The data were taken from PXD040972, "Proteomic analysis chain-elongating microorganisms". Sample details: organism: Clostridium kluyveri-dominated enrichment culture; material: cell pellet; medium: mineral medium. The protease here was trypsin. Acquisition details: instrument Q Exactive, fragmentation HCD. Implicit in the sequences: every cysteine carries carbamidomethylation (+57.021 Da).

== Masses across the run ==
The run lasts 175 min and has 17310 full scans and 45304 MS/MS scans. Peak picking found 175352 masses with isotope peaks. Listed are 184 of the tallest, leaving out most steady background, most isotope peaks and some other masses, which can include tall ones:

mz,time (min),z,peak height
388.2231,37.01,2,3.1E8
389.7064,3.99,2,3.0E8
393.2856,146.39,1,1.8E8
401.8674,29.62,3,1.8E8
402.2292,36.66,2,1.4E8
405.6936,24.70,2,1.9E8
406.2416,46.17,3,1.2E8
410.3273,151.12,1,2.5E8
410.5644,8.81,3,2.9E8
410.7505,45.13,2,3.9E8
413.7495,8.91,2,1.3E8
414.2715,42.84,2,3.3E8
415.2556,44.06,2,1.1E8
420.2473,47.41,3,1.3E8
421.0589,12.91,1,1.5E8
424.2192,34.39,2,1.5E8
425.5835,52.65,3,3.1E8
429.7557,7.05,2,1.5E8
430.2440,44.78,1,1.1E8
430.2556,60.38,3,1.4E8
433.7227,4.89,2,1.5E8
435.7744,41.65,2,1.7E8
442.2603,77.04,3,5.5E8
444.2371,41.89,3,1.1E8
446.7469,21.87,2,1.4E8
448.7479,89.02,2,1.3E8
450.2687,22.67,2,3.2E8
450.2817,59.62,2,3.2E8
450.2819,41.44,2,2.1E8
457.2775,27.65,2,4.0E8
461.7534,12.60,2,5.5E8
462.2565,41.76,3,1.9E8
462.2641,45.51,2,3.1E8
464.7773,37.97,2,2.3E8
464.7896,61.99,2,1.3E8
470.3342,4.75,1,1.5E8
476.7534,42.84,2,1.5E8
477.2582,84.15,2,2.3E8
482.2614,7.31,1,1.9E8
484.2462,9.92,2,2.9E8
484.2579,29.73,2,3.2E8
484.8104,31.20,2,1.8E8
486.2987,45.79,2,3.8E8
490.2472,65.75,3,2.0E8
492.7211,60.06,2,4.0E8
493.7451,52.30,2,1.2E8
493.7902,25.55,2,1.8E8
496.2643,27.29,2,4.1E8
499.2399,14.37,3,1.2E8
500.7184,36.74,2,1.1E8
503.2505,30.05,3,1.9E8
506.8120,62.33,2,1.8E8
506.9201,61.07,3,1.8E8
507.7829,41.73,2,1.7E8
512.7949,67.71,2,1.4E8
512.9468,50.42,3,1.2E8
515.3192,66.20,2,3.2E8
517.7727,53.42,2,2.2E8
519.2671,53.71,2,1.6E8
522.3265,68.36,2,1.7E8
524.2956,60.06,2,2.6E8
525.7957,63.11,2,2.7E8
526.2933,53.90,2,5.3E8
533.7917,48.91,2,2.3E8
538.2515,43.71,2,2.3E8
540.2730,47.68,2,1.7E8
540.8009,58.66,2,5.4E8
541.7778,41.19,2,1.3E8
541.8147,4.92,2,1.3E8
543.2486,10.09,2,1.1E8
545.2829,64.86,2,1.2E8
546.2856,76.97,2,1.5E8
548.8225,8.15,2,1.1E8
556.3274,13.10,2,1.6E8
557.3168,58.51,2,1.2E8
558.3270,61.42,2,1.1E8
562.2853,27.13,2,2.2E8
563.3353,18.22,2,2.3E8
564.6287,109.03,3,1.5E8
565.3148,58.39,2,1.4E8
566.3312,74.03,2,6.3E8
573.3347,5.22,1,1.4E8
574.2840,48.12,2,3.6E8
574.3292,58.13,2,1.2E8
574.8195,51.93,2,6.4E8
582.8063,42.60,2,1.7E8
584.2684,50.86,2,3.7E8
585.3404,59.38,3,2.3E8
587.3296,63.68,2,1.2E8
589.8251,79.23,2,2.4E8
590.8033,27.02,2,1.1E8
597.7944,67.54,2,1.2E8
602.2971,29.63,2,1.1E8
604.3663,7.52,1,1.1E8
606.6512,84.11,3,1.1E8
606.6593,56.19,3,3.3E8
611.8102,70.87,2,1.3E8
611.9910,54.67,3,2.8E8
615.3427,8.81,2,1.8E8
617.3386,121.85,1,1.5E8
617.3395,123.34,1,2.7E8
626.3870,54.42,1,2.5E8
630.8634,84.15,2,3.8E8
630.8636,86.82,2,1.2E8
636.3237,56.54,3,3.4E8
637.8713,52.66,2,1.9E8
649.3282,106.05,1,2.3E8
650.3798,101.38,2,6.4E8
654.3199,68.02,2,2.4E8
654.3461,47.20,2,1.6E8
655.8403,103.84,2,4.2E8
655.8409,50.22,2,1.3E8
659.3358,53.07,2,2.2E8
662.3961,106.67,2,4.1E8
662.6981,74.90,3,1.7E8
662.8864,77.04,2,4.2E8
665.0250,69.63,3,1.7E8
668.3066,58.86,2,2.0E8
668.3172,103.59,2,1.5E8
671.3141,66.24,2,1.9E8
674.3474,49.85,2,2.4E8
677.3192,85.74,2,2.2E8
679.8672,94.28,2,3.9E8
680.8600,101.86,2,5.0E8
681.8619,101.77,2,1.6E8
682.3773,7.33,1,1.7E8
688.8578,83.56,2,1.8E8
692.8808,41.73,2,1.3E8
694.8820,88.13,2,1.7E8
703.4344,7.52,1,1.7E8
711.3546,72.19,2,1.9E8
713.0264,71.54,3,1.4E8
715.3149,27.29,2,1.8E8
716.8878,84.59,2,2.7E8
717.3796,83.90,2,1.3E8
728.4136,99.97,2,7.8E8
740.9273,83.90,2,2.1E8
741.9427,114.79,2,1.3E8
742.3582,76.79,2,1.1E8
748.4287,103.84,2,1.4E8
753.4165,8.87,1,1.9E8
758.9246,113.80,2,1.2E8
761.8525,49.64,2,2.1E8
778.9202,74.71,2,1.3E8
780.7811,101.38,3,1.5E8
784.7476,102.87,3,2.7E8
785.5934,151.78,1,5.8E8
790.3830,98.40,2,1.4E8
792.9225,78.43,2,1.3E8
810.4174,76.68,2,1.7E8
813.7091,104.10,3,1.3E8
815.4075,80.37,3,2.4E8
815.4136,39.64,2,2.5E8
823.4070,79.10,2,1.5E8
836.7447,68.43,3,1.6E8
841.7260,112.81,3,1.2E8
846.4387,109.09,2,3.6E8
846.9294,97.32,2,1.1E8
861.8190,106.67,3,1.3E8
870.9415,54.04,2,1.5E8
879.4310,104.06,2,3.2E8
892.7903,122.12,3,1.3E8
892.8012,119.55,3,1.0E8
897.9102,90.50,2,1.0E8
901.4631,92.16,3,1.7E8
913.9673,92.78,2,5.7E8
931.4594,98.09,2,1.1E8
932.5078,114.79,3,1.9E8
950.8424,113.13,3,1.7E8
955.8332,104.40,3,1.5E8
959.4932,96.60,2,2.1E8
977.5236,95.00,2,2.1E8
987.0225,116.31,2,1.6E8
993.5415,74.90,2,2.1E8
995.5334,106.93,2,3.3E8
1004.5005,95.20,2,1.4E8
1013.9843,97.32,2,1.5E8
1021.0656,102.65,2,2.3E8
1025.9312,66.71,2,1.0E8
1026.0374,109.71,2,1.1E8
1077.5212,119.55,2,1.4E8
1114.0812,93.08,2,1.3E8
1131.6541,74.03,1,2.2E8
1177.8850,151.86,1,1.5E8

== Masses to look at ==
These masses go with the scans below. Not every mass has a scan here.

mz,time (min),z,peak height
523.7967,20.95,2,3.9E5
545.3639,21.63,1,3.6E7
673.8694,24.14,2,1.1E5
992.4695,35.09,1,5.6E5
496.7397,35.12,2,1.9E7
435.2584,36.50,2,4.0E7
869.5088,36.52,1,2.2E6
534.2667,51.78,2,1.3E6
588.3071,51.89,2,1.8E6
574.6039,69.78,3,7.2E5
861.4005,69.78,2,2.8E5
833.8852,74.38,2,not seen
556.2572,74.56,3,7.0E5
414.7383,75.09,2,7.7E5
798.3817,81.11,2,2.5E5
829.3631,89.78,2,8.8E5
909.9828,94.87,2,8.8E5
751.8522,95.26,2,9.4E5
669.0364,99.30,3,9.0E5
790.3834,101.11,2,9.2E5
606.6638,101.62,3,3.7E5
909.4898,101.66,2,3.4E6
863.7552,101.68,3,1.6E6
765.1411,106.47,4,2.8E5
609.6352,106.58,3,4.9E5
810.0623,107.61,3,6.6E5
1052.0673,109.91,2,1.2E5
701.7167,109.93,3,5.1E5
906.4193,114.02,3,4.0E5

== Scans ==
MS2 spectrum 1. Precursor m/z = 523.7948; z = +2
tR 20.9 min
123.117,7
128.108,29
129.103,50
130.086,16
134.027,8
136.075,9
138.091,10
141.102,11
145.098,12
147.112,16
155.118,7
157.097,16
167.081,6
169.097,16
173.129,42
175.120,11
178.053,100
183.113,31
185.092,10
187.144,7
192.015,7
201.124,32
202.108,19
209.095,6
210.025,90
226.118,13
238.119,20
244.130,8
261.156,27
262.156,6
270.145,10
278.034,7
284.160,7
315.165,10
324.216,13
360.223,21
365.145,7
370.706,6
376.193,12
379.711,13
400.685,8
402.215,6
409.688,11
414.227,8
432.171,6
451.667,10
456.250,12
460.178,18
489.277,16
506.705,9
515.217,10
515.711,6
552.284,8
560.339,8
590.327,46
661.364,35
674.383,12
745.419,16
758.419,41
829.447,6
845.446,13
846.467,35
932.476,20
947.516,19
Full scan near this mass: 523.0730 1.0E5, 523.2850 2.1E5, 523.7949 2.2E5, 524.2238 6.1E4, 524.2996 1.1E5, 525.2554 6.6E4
Fragment ions:
m/z 147.112: y1 +K
m/z 261.156: y2 +N
m/z 360.223: y3 +V
m/z 560.339: y5 +SL
m/z 674.383: y6 +N
m/z 745.419: y7 +A
m/z 846.467: y8 +T
m/z 947.516: y9 +T
m/z 201.124: b2 +VT
m/z 129.103: y1-H2O
m/z 130.086: y1-NH3
m/z 244.130: y2-NH3
m/z 829.447: y8-NH3
m/z 183.113: b2-H2O
m/z 284.160: b3-H2O
m/z 173.129: a2
m/z 315.165: internal-NSL
Sequence: VTTANSLVNK
Conf.: high, 99%

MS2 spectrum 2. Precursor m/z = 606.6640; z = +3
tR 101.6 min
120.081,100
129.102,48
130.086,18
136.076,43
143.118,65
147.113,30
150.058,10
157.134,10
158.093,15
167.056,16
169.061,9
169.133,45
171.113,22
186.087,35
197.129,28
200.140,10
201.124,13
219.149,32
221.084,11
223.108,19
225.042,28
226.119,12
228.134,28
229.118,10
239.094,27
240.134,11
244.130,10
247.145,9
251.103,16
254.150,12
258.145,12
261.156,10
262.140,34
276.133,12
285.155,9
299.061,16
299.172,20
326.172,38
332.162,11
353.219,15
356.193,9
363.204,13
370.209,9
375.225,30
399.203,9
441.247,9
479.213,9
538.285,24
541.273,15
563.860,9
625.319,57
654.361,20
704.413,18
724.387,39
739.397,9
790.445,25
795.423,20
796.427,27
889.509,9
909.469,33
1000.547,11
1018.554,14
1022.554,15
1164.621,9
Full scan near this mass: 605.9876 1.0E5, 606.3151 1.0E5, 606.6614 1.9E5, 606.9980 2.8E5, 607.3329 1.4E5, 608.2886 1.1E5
Fragment ions:
m/z 147.113: y1 +K
m/z 262.140: y2 +D
m/z 375.225: y3 +L
m/z 538.285: y4 +Y
m/z 625.319: y5 +S
m/z 724.387: y6 +V
m/z 795.423: y7 +A
m/z 909.469: y8 +N
m/z 1022.554: y9 +L
m/z 1164.621: y11 +AA
m/z 171.113: b2 +AV
m/z 228.134: b3 +G
m/z 356.193: b4 +Q
m/z 541.273: b6 +GQ
m/z 654.361: b7 +I
m/z 796.427: b9 +AA
m/z 129.102: y1-H2O
m/z 130.086: y1-NH3
m/z 244.130: y2-H2O
m/z 143.118: a2
m/z 200.140: a3
m/z 158.093: internal-GQ-CO
m/z 186.087: internal-GQ
m/z 201.124: internal-LD-CO
m/z 223.108: internal-SY-CO
m/z 229.118: internal-LD
m/z 240.134: internal-AVS-H2O
m/z 251.103: internal-SY
m/z 258.145: internal-AVS
m/z 285.155: internal-VGQ
m/z 299.172: internal-GQI
m/z 370.209: internal-GQIA
m/z 479.213: internal-SYLD
m/z 136.076: imm Y
Sequence: AVGQGQIAALNAVSYLDK
Conf.: high, 99%

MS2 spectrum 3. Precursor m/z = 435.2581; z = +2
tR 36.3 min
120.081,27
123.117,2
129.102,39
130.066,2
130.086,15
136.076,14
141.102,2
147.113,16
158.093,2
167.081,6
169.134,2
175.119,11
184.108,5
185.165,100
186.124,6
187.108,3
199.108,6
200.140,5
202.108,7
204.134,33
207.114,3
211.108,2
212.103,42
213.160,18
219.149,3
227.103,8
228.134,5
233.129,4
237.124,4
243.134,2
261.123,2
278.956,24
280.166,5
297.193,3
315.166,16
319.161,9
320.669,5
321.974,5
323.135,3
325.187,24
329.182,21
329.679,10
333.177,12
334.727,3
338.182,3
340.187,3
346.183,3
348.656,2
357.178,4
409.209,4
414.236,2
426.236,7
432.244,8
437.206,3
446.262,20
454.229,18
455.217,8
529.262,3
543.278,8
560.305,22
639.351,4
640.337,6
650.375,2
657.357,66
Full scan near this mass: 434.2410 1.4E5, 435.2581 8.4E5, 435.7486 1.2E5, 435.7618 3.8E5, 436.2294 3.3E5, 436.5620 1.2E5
Fragment ions:
m/z 147.113: y1 +K
m/z 204.134: y2 +G
m/z 333.177: y3 +E
m/z 446.262: y4 +L
m/z 560.305: y5 +N
m/z 657.357: y6 +P
m/z 329.182: y6++
m/z 213.160: b2 +VL
m/z 129.102: y1-H2O
m/z 130.086: y1-NH3
m/z 186.124: y2-H2O
m/z 187.108: y2-NH3
m/z 315.166: y3-H2O
m/z 543.278: y5-NH3
m/z 639.351: y6-H2O
m/z 320.669: y6-NH3++
m/z 185.165: a2
m/z 184.108: internal-PN-CO
m/z 200.140: internal-NL-CO
m/z 212.103: internal-PN
m/z 228.134: internal-NL
m/z 243.134: internal-LE
m/z 325.187: internal-LPN
m/z 357.178: internal-NLE
m/z 454.229: internal-PNLE
Sequence: VLPNLEGK
Conf.: high, 99%

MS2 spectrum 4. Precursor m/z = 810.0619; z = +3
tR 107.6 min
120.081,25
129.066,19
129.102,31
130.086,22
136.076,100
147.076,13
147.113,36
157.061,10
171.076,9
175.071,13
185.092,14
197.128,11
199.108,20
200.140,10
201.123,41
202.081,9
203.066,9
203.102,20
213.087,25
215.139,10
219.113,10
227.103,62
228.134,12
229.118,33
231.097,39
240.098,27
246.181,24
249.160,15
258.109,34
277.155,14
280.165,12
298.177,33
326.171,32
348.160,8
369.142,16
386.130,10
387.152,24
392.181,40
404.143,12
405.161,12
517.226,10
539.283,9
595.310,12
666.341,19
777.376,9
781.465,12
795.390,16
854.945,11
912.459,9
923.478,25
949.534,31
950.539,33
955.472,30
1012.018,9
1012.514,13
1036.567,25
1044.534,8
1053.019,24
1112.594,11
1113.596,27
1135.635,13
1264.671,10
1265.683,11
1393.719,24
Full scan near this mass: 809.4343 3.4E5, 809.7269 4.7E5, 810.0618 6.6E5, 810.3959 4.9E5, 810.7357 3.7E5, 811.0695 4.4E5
Fragment ions:
m/z 147.113: y1 +K
m/z 246.181: y2 +V
m/z 595.310: y5 +GYE
m/z 666.341: y6 +A
m/z 795.390: y7 +E
m/z 923.478: y8 +K
m/z 1036.567: y9 +I
m/z 1135.635: y10 +V
m/z 1264.671: y11 +E
m/z 1393.719: y12 +E
m/z 955.472: y17++
m/z 1012.018: y18++ +I
m/z 175.071: b2 +SS
m/z 405.161: b4 +TE
m/z 129.102: y1-H2O
m/z 130.086: y1-NH3
m/z 777.376: y7-H2O
m/z 157.061: b2-H2O
m/z 258.109: b3-H2O
m/z 387.152: b4-H2O
m/z 147.076: a2
m/z 392.181: internal-YEV
m/z 404.143: internal-SDSN
m/z 136.076: imm Y
m/z 1012.514: y18++ M+1
m/z 1265.683: y11 M+1
Sequence: SSTEISDSNIEEVIKEAGYEVK as its M+1 isotope
Conf.: fairly high, 90%
Other candidates: SSTEISDSN(+0.98)IEEVIKEAGYEVK (very low, 5%)
Deamidation and a 13C precursor both add about 1 Da.

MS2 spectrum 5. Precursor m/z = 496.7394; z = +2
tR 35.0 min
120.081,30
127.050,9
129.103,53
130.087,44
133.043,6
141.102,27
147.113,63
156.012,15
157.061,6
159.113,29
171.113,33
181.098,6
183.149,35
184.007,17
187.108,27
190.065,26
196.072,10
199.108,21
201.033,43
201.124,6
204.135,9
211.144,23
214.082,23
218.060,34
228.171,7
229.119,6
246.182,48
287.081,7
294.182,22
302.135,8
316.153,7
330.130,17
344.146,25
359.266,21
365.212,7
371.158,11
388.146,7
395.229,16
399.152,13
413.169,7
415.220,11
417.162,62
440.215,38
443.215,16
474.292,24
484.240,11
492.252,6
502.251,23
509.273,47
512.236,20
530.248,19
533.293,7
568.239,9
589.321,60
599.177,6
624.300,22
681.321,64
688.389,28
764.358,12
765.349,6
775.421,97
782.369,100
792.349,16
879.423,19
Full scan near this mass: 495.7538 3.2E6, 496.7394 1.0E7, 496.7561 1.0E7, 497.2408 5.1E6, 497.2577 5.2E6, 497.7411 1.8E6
Fragment ions:
m/z 147.113: y1 +K
m/z 246.182: y2 +V
m/z 359.266: y3 +I
m/z 474.292: y4 +D
m/z 589.321: y5 +D
m/z 688.389: y6 +V
m/z 775.421: y7 +S
m/z 218.060: b2 +GC
m/z 129.103: y1-H2O
m/z 130.087: y1-NH3
m/z 228.171: y2-H2O
m/z 287.081: b3-H2O
m/z 190.065: a2
m/z 302.135: internal-SVD
m/z 330.130: internal-VDD
m/z 344.146: internal-DDI
m/z 417.162: internal-SVDD
m/z 443.215: internal-VDDI
m/z 133.043: imm C(cam)
Sequence: GCSVDDIVK
Conf.: high, 99%

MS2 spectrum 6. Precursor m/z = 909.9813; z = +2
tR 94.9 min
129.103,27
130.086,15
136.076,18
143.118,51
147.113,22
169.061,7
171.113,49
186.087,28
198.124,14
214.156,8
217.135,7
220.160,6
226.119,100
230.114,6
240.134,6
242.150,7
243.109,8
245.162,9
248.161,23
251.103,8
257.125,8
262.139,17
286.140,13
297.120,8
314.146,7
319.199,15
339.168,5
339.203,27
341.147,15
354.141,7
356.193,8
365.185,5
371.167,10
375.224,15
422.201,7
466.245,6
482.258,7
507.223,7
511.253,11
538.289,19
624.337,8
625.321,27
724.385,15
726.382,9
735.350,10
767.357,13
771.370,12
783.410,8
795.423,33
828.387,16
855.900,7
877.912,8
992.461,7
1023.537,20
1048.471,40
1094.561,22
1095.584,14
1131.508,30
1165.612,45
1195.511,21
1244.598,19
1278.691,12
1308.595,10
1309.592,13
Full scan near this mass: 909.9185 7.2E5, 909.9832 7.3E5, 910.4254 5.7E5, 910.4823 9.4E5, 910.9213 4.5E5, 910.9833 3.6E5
Against scan 2, the neutral mass is about 0.98 Da heavier. Recurring here: that scan's b4, y1, y2, y3, y4, y5, y6 and y7. Moved by the same mass: scan 2's y9 to 1023.537, y11 to 1165.612.
Fragment ions:
m/z 147.113: y1 +K
m/z 262.139: y2 +D
m/z 375.224: y3 +L
m/z 538.289: y4 +Y
m/z 625.321: y5 +S
m/z 724.385: y6 +V
m/z 795.423: y7 +A
m/z 1023.537: y9 +LN(+0.98)
m/z 1094.561: y10 +A
m/z 1165.612: y11 +A
m/z 1278.691: y12 +I
m/z 171.113: b2 +AV
m/z 356.193: b4 +GQ
m/z 1095.584: b12
m/z 129.103: y1-H2O
m/z 130.086: y1-NH3
m/z 339.168: b4-NH3
m/z 143.118: a2
m/z 243.109: internal-GQG
m/z 286.140: internal-N(+0.98)AV
m/z 314.146: internal-QGQ
m/z 371.167: internal-GQGQ
m/z 136.076: imm Y
Sequence: AVGQGQIAALN(+0.98)AVSYLDK
Conf.: fairly high, 95%

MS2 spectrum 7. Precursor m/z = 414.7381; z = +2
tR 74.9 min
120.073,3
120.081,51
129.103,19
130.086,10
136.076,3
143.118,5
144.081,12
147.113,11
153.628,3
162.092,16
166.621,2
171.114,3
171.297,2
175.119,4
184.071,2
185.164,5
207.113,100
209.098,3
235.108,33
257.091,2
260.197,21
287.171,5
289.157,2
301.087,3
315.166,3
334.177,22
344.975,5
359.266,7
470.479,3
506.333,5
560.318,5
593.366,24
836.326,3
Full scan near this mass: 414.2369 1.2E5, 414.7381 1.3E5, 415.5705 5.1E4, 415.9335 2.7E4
Fragment ions:
m/z 147.113: y1 +K
m/z 260.197: y2 +L
m/z 359.266: y3 +V
m/z 506.333: y4 +F
m/z 593.366: y5 +S
m/z 235.108: b2 +SF
m/z 129.103: y1-H2O
m/z 130.086: y1-NH3
m/z 207.113: a2
m/z 334.177: internal-SFV
m/z 120.081: imm F
Sequence: SFSFVLK as its M+1 isotope
Conf.: high, 99%

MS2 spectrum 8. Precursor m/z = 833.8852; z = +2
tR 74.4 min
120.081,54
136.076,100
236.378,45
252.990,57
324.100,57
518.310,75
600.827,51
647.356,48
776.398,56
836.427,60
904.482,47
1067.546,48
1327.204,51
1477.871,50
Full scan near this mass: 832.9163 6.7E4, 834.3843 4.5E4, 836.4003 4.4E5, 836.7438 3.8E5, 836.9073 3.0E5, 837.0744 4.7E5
Fragment ions:
m/z 518.310: y4
m/z 647.356: y5 +E
m/z 776.398: y6 +E
m/z 904.482: y7 +K
m/z 1067.546: y8 +Y
m/z 324.100: b2 +YC
m/z 120.081: imm F
m/z 136.076: imm Y
Sequence: YCEFYKEEPFVR
Conf.: high, 99%

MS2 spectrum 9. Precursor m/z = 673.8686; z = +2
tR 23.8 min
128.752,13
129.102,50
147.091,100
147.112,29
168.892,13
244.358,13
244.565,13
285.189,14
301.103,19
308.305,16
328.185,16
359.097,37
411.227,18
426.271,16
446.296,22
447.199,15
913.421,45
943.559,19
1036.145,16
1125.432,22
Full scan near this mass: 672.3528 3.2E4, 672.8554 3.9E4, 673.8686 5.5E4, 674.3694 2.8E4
Fragment ions: none
Sequence: no confident match

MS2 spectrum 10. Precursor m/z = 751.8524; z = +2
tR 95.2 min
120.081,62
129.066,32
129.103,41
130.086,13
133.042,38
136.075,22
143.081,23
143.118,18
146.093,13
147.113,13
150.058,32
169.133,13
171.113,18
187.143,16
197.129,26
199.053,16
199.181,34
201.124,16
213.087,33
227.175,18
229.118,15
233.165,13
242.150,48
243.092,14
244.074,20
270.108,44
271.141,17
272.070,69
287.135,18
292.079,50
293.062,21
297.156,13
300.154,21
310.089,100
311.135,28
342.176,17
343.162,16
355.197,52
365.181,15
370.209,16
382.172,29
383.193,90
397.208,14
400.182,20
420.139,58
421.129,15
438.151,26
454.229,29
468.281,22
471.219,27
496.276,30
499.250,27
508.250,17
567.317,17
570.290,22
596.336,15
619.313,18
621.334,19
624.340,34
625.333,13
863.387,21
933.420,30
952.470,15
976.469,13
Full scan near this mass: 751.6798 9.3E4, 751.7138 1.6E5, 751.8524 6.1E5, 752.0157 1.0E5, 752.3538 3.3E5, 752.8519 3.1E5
Fragment ions:
m/z 150.058: y1 +M
m/z 310.089: y2 +C
m/z 438.151: y3 +Q
m/z 933.420: y8
m/z 143.081: b2 +AA
m/z 242.150: b3 +V
m/z 499.250: b6 +EAG
m/z 570.290: b7 +A
m/z 952.470: b11
m/z 292.079: y2-H2O
m/z 420.139: y3-H2O
m/z 133.042: imm C(cam)
Sequence: AAVEAGAPDGLIQCM
Conf.: high, 99%

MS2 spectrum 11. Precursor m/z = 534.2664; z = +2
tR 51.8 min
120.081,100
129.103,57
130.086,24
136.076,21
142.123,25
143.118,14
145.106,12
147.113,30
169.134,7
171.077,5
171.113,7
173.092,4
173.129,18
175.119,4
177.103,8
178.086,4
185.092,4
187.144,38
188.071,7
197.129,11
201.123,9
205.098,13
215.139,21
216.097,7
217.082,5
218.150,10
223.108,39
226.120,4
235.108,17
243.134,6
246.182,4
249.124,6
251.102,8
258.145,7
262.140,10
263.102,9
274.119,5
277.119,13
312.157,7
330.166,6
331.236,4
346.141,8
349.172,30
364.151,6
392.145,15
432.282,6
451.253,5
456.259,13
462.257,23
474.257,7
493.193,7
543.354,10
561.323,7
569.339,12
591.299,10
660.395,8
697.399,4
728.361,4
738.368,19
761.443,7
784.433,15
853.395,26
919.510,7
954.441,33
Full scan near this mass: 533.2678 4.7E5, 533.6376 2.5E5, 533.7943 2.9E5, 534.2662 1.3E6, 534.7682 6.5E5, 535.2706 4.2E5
Fragment ions:
m/z 147.113: y1 +K
m/z 262.140: y2 +D
m/z 349.172: y3 +S
m/z 462.257: y4 +L
m/z 591.299: y5 +E
m/z 738.368: y6 +F
m/z 853.395: y7 +D
m/z 954.441: y8 +T
m/z 215.139: b2 +IT
m/z 330.166: b3 +D
m/z 129.103: y1-H2O
m/z 130.086: y1-NH3
m/z 197.129: b2-H2O
m/z 312.157: b3-H2O
m/z 187.144: a2
m/z 173.129: internal-LS-CO
m/z 201.123: internal-LS
m/z 217.082: internal-TD
m/z 235.108: internal-DF-CO
m/z 243.134: internal-EL
m/z 249.124: internal-FE-CO
m/z 263.102: internal-DF
m/z 277.119: internal-FE
m/z 346.141: internal-TDF-H2O
m/z 364.151: internal-TDF
m/z 392.145: internal-DFE
m/z 493.193: internal-TDFE
m/z 120.081: imm F
Sequence: ITDFELSDK
Conf.: high, 99%

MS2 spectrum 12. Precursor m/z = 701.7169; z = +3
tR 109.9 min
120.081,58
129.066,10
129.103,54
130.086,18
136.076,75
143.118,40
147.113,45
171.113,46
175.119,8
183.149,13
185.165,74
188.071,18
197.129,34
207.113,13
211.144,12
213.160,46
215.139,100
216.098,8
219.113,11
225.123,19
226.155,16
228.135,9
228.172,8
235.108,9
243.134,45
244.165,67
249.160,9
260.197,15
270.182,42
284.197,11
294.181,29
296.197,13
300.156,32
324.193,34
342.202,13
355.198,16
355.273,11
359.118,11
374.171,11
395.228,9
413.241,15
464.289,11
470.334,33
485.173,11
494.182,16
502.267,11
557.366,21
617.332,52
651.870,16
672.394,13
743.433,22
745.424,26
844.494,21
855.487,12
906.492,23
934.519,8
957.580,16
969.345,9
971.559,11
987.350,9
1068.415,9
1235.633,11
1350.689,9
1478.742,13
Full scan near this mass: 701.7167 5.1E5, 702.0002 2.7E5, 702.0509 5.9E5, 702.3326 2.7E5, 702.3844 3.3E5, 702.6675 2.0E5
Fragment ions:
m/z 147.113: y1 +K
m/z 244.165: y2 +P
m/z 617.332: y5 +PFE
m/z 745.424: y6 +K
m/z 844.494: y7 +V
m/z 957.580: y8 +I
m/z 1350.689: y11 +DDY
m/z 1478.742: y13 +GA
m/z 213.160: b2 +VL
m/z 270.182: b3 +G
m/z 129.103: y1-H2O
m/z 130.086: y1-NH3
m/z 226.155: y2-H2O
m/z 355.198: y3-H2O
m/z 502.267: y4-H2O
m/z 185.165: a2
m/z 284.197: internal-LGL
m/z 300.156: internal-GLE
m/z 359.118: internal-GADD
m/z 374.171: internal-PFE
m/z 413.241: internal-LGLE
m/z 120.081: imm F
m/z 136.076: imm Y
Sequence: VLGLELGADDYIVKPFEPK
Conf.: high, 99%

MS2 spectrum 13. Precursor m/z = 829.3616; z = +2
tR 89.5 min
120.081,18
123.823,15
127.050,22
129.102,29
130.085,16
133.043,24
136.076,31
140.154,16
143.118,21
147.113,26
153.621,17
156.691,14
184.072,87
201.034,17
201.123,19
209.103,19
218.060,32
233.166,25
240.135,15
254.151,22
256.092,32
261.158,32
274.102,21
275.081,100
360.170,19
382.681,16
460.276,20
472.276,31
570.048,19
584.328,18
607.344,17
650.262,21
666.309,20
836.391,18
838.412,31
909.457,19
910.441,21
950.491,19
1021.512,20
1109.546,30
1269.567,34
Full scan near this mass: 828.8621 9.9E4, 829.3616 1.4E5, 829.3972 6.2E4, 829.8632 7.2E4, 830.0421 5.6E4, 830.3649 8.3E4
Fragment ions:
m/z 147.113: y1 +K
m/z 460.276: y4 +EAI
m/z 607.344: y5 +F
m/z 838.412: y7 +CA
m/z 909.457: y8 +A
m/z 1109.546: y10 +AE
m/z 1269.567: y11 +C
m/z 218.060: b2 +GC
m/z 275.081: b3 +G
m/z 129.102: y1-H2O
m/z 130.085: y1-NH3
m/z 120.081: imm F
m/z 133.043: imm C(cam)
Sequence: GCGICAEACAFEAIK as its M+1 isotope
Conf.: high, 99%

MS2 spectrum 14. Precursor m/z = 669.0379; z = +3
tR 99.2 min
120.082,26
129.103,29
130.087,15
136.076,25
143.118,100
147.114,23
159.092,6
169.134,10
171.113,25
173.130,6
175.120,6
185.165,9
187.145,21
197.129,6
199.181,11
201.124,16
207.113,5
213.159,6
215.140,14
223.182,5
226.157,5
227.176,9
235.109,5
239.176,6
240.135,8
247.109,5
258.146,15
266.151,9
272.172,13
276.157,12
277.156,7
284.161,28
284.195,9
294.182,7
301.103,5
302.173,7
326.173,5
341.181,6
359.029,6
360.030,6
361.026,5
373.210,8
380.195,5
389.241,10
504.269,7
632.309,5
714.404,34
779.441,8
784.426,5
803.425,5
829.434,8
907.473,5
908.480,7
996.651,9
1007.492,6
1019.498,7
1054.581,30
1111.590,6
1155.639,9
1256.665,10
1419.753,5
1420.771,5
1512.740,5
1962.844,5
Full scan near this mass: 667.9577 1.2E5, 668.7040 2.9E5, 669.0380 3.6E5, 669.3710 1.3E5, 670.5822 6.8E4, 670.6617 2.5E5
Fragment ions:
m/z 147.114: y1 +K
m/z 276.157: y2 +E
m/z 389.241: y3 +I
m/z 504.269: y4 +D
m/z 714.404: y6 +PI
m/z 829.434: y7 +D
m/z 1054.581: y9 +PK
m/z 1155.639: y10 +T
m/z 1256.665: y11 +T
m/z 1419.753: y12 +Y
m/z 171.113: b2 +GI
m/z 284.195: b3 +L
m/z 129.103: y1-H2O
m/z 130.087: y1-NH3
m/z 258.146: y2-H2O
m/z 143.118: a2
m/z 173.130: internal-LS-CO
m/z 187.145: internal-TI-CO
m/z 197.129: internal-TI-H2O
m/z 199.181: internal-IL-CO
m/z 201.124: internal-LS
m/z 215.140: internal-TI
m/z 226.157: internal-PK
m/z 227.176: internal-IL
m/z 277.156: internal-IY
m/z 284.161: internal-LST-H2O
m/z 302.173: internal-LST
m/z 326.173: internal-DPI
m/z 341.181: internal-PKD
m/z 136.076: imm Y
Sequence: GILSTIYTTPKDPIDIEK as its M+1 isotope
Conf.: high, 99%

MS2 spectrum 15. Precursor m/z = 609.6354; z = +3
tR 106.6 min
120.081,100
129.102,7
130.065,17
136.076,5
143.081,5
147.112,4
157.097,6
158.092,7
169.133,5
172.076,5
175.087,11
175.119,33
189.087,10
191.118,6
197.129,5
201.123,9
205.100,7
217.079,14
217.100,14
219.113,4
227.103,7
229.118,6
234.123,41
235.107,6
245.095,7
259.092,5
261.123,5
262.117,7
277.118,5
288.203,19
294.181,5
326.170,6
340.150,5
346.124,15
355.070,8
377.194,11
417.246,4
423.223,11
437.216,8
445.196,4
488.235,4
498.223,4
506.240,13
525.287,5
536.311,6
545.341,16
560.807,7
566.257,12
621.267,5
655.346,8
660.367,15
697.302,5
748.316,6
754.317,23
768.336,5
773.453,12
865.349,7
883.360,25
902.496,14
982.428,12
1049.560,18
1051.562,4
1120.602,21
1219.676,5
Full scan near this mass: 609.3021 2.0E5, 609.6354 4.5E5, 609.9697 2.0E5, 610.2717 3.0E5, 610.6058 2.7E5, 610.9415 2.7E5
Fragment ions:
m/z 175.119: y1 +R
m/z 288.203: y2 +I
m/z 417.246: y3 +E
m/z 545.341: y4 +K
m/z 660.367: y5 +D
m/z 773.453: y6 +I
m/z 902.496: y7 +E
m/z 1049.560: y8 +F
m/z 525.287: y8++
m/z 1120.602: y9 +A
m/z 560.807: y9++
m/z 1219.676: y10 +V
m/z 262.117: b2 +NF
m/z 158.092: y1-NH3
m/z 245.095: b2-NH3
m/z 234.123: a2
m/z 191.118: internal-AF-CO
m/z 201.123: internal-EV-CO
m/z 219.113: internal-AF
m/z 229.118: internal-EV
m/z 235.107: internal-FS
m/z 259.092: internal-EE
m/z 277.118: internal-FE
m/z 346.124: internal-SEE
m/z 445.196: internal-SEEV
m/z 120.081: imm F
Sequence: NFSEEVAFEIDKEIR as its M+1 isotope
Conf.: high, 99%

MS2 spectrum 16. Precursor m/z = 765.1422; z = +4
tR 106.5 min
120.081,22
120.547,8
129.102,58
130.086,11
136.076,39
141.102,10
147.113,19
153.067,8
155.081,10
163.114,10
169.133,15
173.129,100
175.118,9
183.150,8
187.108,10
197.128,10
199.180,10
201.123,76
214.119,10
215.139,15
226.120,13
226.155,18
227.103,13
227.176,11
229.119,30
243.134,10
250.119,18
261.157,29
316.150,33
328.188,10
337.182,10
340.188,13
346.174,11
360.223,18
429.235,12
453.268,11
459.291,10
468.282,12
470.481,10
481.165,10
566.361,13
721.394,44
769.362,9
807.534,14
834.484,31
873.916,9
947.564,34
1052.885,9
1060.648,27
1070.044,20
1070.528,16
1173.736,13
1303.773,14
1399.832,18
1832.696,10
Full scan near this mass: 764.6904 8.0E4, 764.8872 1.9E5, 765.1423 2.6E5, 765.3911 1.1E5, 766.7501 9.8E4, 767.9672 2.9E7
Fragment ions:
m/z 147.113: y1 +K
m/z 261.157: y2 +N
m/z 360.223: y3 +V
m/z 459.291: y4 +V
m/z 201.123: b2 +TV
m/z 316.150: b3 +D
m/z 429.235: b4 +L
m/z 129.102: y1-H2O
m/z 130.086: y1-NH3
m/z 173.129: a2
m/z 328.188: internal-VDL
m/z 136.076: imm Y
Sequence: TVDLVNYISLQMEENHEQPDKIVVNK as its M+2 isotope
Conf.: fairly high, 85%
Other candidates: other (very low, 15%)

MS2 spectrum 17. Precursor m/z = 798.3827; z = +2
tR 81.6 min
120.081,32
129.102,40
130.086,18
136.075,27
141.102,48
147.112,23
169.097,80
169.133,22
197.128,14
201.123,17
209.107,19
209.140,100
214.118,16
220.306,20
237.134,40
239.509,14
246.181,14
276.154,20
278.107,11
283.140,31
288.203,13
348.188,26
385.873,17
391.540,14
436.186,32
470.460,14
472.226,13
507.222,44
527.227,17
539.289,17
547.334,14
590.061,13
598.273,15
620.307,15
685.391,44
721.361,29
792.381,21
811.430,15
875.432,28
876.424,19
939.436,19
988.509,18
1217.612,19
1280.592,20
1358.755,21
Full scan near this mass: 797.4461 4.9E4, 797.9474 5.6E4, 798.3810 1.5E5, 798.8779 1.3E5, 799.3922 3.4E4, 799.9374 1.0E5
Fragment ions:
m/z 147.112: y1 +K
m/z 276.154: y2 +E
m/z 436.186: y3 +C
m/z 507.222: y4 +A
m/z 620.307: y5 +I
m/z 721.361: y6 +T
m/z 792.381: y7 +A
m/z 939.436: y8 +M(+15.99)
m/z 1280.592: y12
m/z 169.097: b2 +PA
m/z 129.102: y1-H2O
m/z 130.086: y1-NH3
m/z 875.432: y8-CH4SO
m/z 988.509: y9-CH4SO
m/z 527.227: b6-NH3
m/z 141.102: a2
m/z 120.081: imm F
Sequence: PAFGGNLM(+15.99)ATIACEK
Conf.: high, 99%

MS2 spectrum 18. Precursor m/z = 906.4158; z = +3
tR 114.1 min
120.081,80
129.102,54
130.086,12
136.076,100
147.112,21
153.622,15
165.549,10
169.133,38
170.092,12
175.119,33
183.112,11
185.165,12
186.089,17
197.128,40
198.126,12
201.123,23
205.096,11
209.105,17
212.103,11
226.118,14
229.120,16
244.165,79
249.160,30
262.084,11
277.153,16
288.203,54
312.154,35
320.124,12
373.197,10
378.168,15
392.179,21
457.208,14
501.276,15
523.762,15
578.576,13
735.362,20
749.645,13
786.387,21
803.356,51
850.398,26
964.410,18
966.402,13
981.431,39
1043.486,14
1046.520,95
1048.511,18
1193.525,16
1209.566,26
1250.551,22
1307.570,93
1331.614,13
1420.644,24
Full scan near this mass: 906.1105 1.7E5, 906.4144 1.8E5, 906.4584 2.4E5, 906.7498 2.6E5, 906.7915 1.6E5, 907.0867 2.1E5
Fragment ions:
m/z 147.112: y1 +K
m/z 244.165: y2 +P
m/z 735.362: y6
m/z 850.398: y7 +D
m/z 1046.520: y9 +PV
m/z 523.762: y9++
m/z 1209.566: y10 +Y
m/z 277.153: b2 +LY
m/z 392.179: b3 +D
m/z 129.102: y1-H2O
m/z 130.086: y1-NH3
m/z 249.160: a2
m/z 312.154: internal-PVD
m/z 378.168: internal-VDY
m/z 457.208: internal-PMVE
m/z 120.081: imm F
m/z 136.076: imm Y
Sequence: LYDFINDNPMVEGYPVDYVNDPK
Conf.: fairly high, 90%

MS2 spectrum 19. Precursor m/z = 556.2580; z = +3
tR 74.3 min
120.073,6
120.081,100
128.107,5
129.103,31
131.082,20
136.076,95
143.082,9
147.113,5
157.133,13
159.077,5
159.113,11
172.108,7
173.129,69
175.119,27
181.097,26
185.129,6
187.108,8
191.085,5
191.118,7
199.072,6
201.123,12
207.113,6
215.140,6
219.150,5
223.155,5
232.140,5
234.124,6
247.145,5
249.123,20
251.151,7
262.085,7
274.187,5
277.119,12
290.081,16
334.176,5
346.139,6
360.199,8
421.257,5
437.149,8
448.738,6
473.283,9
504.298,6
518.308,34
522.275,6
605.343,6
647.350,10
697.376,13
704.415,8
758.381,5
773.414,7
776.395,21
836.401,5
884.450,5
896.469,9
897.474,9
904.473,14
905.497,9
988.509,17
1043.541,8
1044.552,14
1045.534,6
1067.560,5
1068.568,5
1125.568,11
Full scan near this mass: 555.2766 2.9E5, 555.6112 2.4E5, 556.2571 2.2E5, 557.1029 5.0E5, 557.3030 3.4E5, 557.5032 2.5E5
Same neutral mass as scan 8, in a different charge state and at about the same time. Shared peaks include scan 8's y4, y5, y6 and y8.
Fragment ions:
m/z 175.119: y1 +R
m/z 274.187: y2 +V
m/z 421.257: y3 +F
m/z 518.308: y4 +P
m/z 647.350: y5 +E
m/z 776.395: y6 +E
m/z 1067.560: y8 +YK
m/z 758.381: y6-H2O
m/z 437.149: internal-CEF
m/z 120.081: imm F
m/z 136.076: imm Y
m/z 1068.568: y8 M+1
Sequence: YCEFYKEEPFVR
Conf.: high, 99%

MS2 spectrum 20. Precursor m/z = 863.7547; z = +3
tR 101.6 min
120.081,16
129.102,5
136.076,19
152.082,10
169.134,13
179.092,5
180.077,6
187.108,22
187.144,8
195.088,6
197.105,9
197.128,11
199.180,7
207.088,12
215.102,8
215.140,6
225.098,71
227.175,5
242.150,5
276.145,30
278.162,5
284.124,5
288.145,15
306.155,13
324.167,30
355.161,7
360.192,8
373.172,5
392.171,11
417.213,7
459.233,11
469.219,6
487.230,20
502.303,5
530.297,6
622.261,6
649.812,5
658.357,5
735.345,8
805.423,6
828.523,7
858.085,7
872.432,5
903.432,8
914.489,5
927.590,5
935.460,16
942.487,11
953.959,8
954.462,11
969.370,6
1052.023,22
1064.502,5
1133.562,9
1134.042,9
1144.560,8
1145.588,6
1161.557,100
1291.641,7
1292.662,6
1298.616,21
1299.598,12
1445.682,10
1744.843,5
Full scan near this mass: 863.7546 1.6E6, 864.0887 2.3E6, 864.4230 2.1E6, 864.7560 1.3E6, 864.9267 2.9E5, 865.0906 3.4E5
Fragment ions:
m/z 392.171: y3 +CGR
m/z 622.261: y5 +TE
m/z 735.345: y6 +L
m/z 935.460: y8 +SI
m/z 1064.502: y9 +E
m/z 1161.557: y10 +P
m/z 1298.616: y11 +H
m/z 649.812: y11++
m/z 1445.682: y12 +F
m/z 872.432: y15++ +GLQ
m/z 953.959: y16++ +Y
m/z 1052.023: y18++ +PV
m/z 1133.562: y19++ +Y
m/z 225.098: b2 +HS
m/z 324.167: b3 +V
m/z 487.230: b4 +Y
m/z 903.432: b8
m/z 1291.641: b11 +LQF
m/z 459.233: y8-H2O++
m/z 207.088: b2-H2O
m/z 306.155: b3-H2O
m/z 469.219: b4-H2O
m/z 197.105: a2
m/z 858.085: prec-NH3+++
m/z 169.134: internal-PV-CO
m/z 187.108: internal-SV
m/z 187.144: internal-LT-CO
m/z 197.128: internal-PV
m/z 199.180: internal-IL-CO
m/z 215.140: internal-LT
m/z 227.175: internal-IL
m/z 242.150: internal-LQ
m/z 360.192: internal-VYP
m/z 417.213: internal-PVYG
m/z 530.297: internal-PVYGL
m/z 658.357: internal-PVYGLQ
m/z 120.081: imm F
m/z 136.076: imm Y
m/z 954.462: y16++ M+1
Sequence: HSVYPVYGLQFHPESILTECGR
Conf.: high, 99%

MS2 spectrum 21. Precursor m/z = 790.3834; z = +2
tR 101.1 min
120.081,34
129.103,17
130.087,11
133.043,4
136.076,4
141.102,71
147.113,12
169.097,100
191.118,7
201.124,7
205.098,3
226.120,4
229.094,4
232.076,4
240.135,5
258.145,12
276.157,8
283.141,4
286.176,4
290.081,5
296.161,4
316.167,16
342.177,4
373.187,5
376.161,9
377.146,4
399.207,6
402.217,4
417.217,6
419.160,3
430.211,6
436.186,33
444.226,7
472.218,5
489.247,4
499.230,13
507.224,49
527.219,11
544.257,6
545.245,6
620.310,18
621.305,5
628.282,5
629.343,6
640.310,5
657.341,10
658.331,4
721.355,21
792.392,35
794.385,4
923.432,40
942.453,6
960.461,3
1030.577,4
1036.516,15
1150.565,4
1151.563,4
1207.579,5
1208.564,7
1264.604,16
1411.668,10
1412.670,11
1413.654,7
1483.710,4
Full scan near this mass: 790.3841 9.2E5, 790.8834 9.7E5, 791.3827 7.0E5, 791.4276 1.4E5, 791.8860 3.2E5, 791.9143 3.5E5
Relative to scan 17, the neutral mass is about 16.00 Da lighter. The peaks in common include that scan's b2, y1, y2, y3, y4, y5, y6 and y7. Moved by the same mass: that scan's y8 to 923.432, y12 to 1264.604.
Fragment ions:
m/z 147.113: y1 +K
m/z 276.157: y2 +E
m/z 436.186: y3 +C
m/z 507.224: y4 +A
m/z 620.310: y5 +I
m/z 721.355: y6 +T
m/z 792.392: y7 +A
m/z 923.432: y8 +M
m/z 1036.516: y9 +L
m/z 1150.565: y10 +N
m/z 1207.579: y11 +G
m/z 1264.604: y12 +G
m/z 1411.668: y13 +F
m/z 169.097: b2 +PA
m/z 316.167: b3 +F
m/z 373.187: b4 +G
m/z 430.211: b5 +G
m/z 544.257: b6 +N
m/z 657.341: b7 +L
m/z 960.461: b10 +MAT
m/z 129.103: y1-H2O
m/z 130.087: y1-NH3
m/z 258.145: y2-H2O
m/z 419.160: y3-NH3
m/z 527.219: b6-NH3
m/z 640.310: b7-NH3
m/z 942.453: b10-H2O
m/z 141.102: a2
m/z 402.217: a5
m/z 629.343: a7
m/z 205.098: internal-FG
m/z 229.094: internal-GGN
m/z 232.076: internal-AC
m/z 286.176: internal-ATI
m/z 290.081: internal-CE
m/z 342.177: internal-GGNL
m/z 376.161: internal-FGGN
m/z 417.217: internal-LMAT
m/z 120.081: imm F
m/z 133.043: imm C(cam)
m/z 1151.563: y10 M+1
m/z 1412.670: y13 M+1
Sequence: PAFGGNLMATIACEK
Conf.: high, 99%

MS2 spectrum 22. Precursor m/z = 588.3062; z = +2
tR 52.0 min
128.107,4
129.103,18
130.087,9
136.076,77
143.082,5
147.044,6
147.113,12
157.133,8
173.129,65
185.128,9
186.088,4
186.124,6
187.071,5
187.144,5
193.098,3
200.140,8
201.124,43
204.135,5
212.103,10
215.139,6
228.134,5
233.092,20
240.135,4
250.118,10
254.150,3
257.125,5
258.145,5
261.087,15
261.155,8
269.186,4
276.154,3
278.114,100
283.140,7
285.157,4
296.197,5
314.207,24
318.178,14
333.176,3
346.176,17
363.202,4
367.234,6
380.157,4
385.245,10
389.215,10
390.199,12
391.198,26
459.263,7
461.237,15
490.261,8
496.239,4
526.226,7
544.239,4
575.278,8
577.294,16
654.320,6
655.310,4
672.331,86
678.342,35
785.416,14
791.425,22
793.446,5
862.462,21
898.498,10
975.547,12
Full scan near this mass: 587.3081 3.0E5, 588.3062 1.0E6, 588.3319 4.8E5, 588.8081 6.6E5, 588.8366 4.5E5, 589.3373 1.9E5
Fragment ions: none
Sequence: unknown

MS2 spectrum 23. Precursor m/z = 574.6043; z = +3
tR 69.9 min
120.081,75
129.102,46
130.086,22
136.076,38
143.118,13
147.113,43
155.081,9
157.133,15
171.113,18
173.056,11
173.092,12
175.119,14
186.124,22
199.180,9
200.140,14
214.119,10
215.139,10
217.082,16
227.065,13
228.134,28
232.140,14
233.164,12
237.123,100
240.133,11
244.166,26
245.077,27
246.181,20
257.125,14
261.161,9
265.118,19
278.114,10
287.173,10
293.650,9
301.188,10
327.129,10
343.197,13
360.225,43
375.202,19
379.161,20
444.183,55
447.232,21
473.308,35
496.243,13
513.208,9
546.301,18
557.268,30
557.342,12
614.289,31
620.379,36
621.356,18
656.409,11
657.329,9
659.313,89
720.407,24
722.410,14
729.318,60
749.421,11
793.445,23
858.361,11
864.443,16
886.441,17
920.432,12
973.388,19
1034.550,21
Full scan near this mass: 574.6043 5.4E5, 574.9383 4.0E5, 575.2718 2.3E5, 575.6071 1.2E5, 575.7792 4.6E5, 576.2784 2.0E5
Fragment ions:
m/z 147.113: y1 +K
m/z 246.181: y2 +V
m/z 360.225: y3 +N
m/z 473.308: y4 +I
m/z 620.379: y5 +F
m/z 749.421: y6 +E
m/z 864.443: y7 +D
m/z 444.183: b4
m/z 557.268: b5 +L
m/z 614.289: b6 +G
m/z 729.318: b7 +D
m/z 858.361: b8 +E
m/z 973.388: b9 +D
m/z 129.102: y1-H2O
m/z 130.086: y1-NH3
m/z 343.197: y3-NH3
m/z 375.202: internal-FIN
m/z 120.081: imm F
Sequence: GRDDLGDEDEFINVK
Conf.: high, 99%

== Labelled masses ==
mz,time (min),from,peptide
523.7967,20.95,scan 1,VTTANSLVNK
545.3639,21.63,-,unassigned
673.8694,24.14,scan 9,unassigned
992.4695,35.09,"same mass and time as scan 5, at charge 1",GCSVDDIVK
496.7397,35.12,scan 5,GCSVDDIVK
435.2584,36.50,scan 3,VLPNLEGK
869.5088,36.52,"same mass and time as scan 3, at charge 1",VLPNLEGK
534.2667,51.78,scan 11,ITDFELSDK
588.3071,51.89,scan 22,unassigned
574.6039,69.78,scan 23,GRDDLGDEDEFINVK
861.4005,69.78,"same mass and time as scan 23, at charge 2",GRDDLGDEDEFINVK
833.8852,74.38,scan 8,YCEFYKEEPFVR
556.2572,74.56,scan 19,YCEFYKEEPFVR
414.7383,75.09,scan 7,SFSFVLK as its M+1 isotope
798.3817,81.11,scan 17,PAFGGNLM(+15.99)ATIACEK
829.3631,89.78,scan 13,GCGICAEACAFEAIK as its M+1 isotope
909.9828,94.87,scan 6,AVGQGQIAALN(+0.98)AVSYLDK
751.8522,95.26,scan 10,AAVEAGAPDGLIQCM
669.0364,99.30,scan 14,GILSTIYTTPKDPIDIEK as its M+1 isotope
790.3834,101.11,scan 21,PAFGGNLMATIACEK
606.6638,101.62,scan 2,AVGQGQIAALNAVSYLDK
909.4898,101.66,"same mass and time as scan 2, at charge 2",AVGQGQIAALNAVSYLDK
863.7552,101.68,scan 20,HSVYPVYGLQFHPESILTECGR
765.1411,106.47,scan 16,TVDLVNYISLQMEENHEQPDKIVVNK as its M+2 isotope
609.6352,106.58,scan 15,NFSEEVAFEIDKEIR as its M+1 isotope
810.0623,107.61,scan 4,SSTEISDSNIEEVIKEAGYEVK as its M+1 isotope
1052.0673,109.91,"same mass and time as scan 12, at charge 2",VLGLELGADDYIVKPFEPK
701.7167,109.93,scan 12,VLGLELGADDYIVKPFEPK
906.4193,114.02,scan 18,LYDFINDNPMVEGYPVDYVNDPK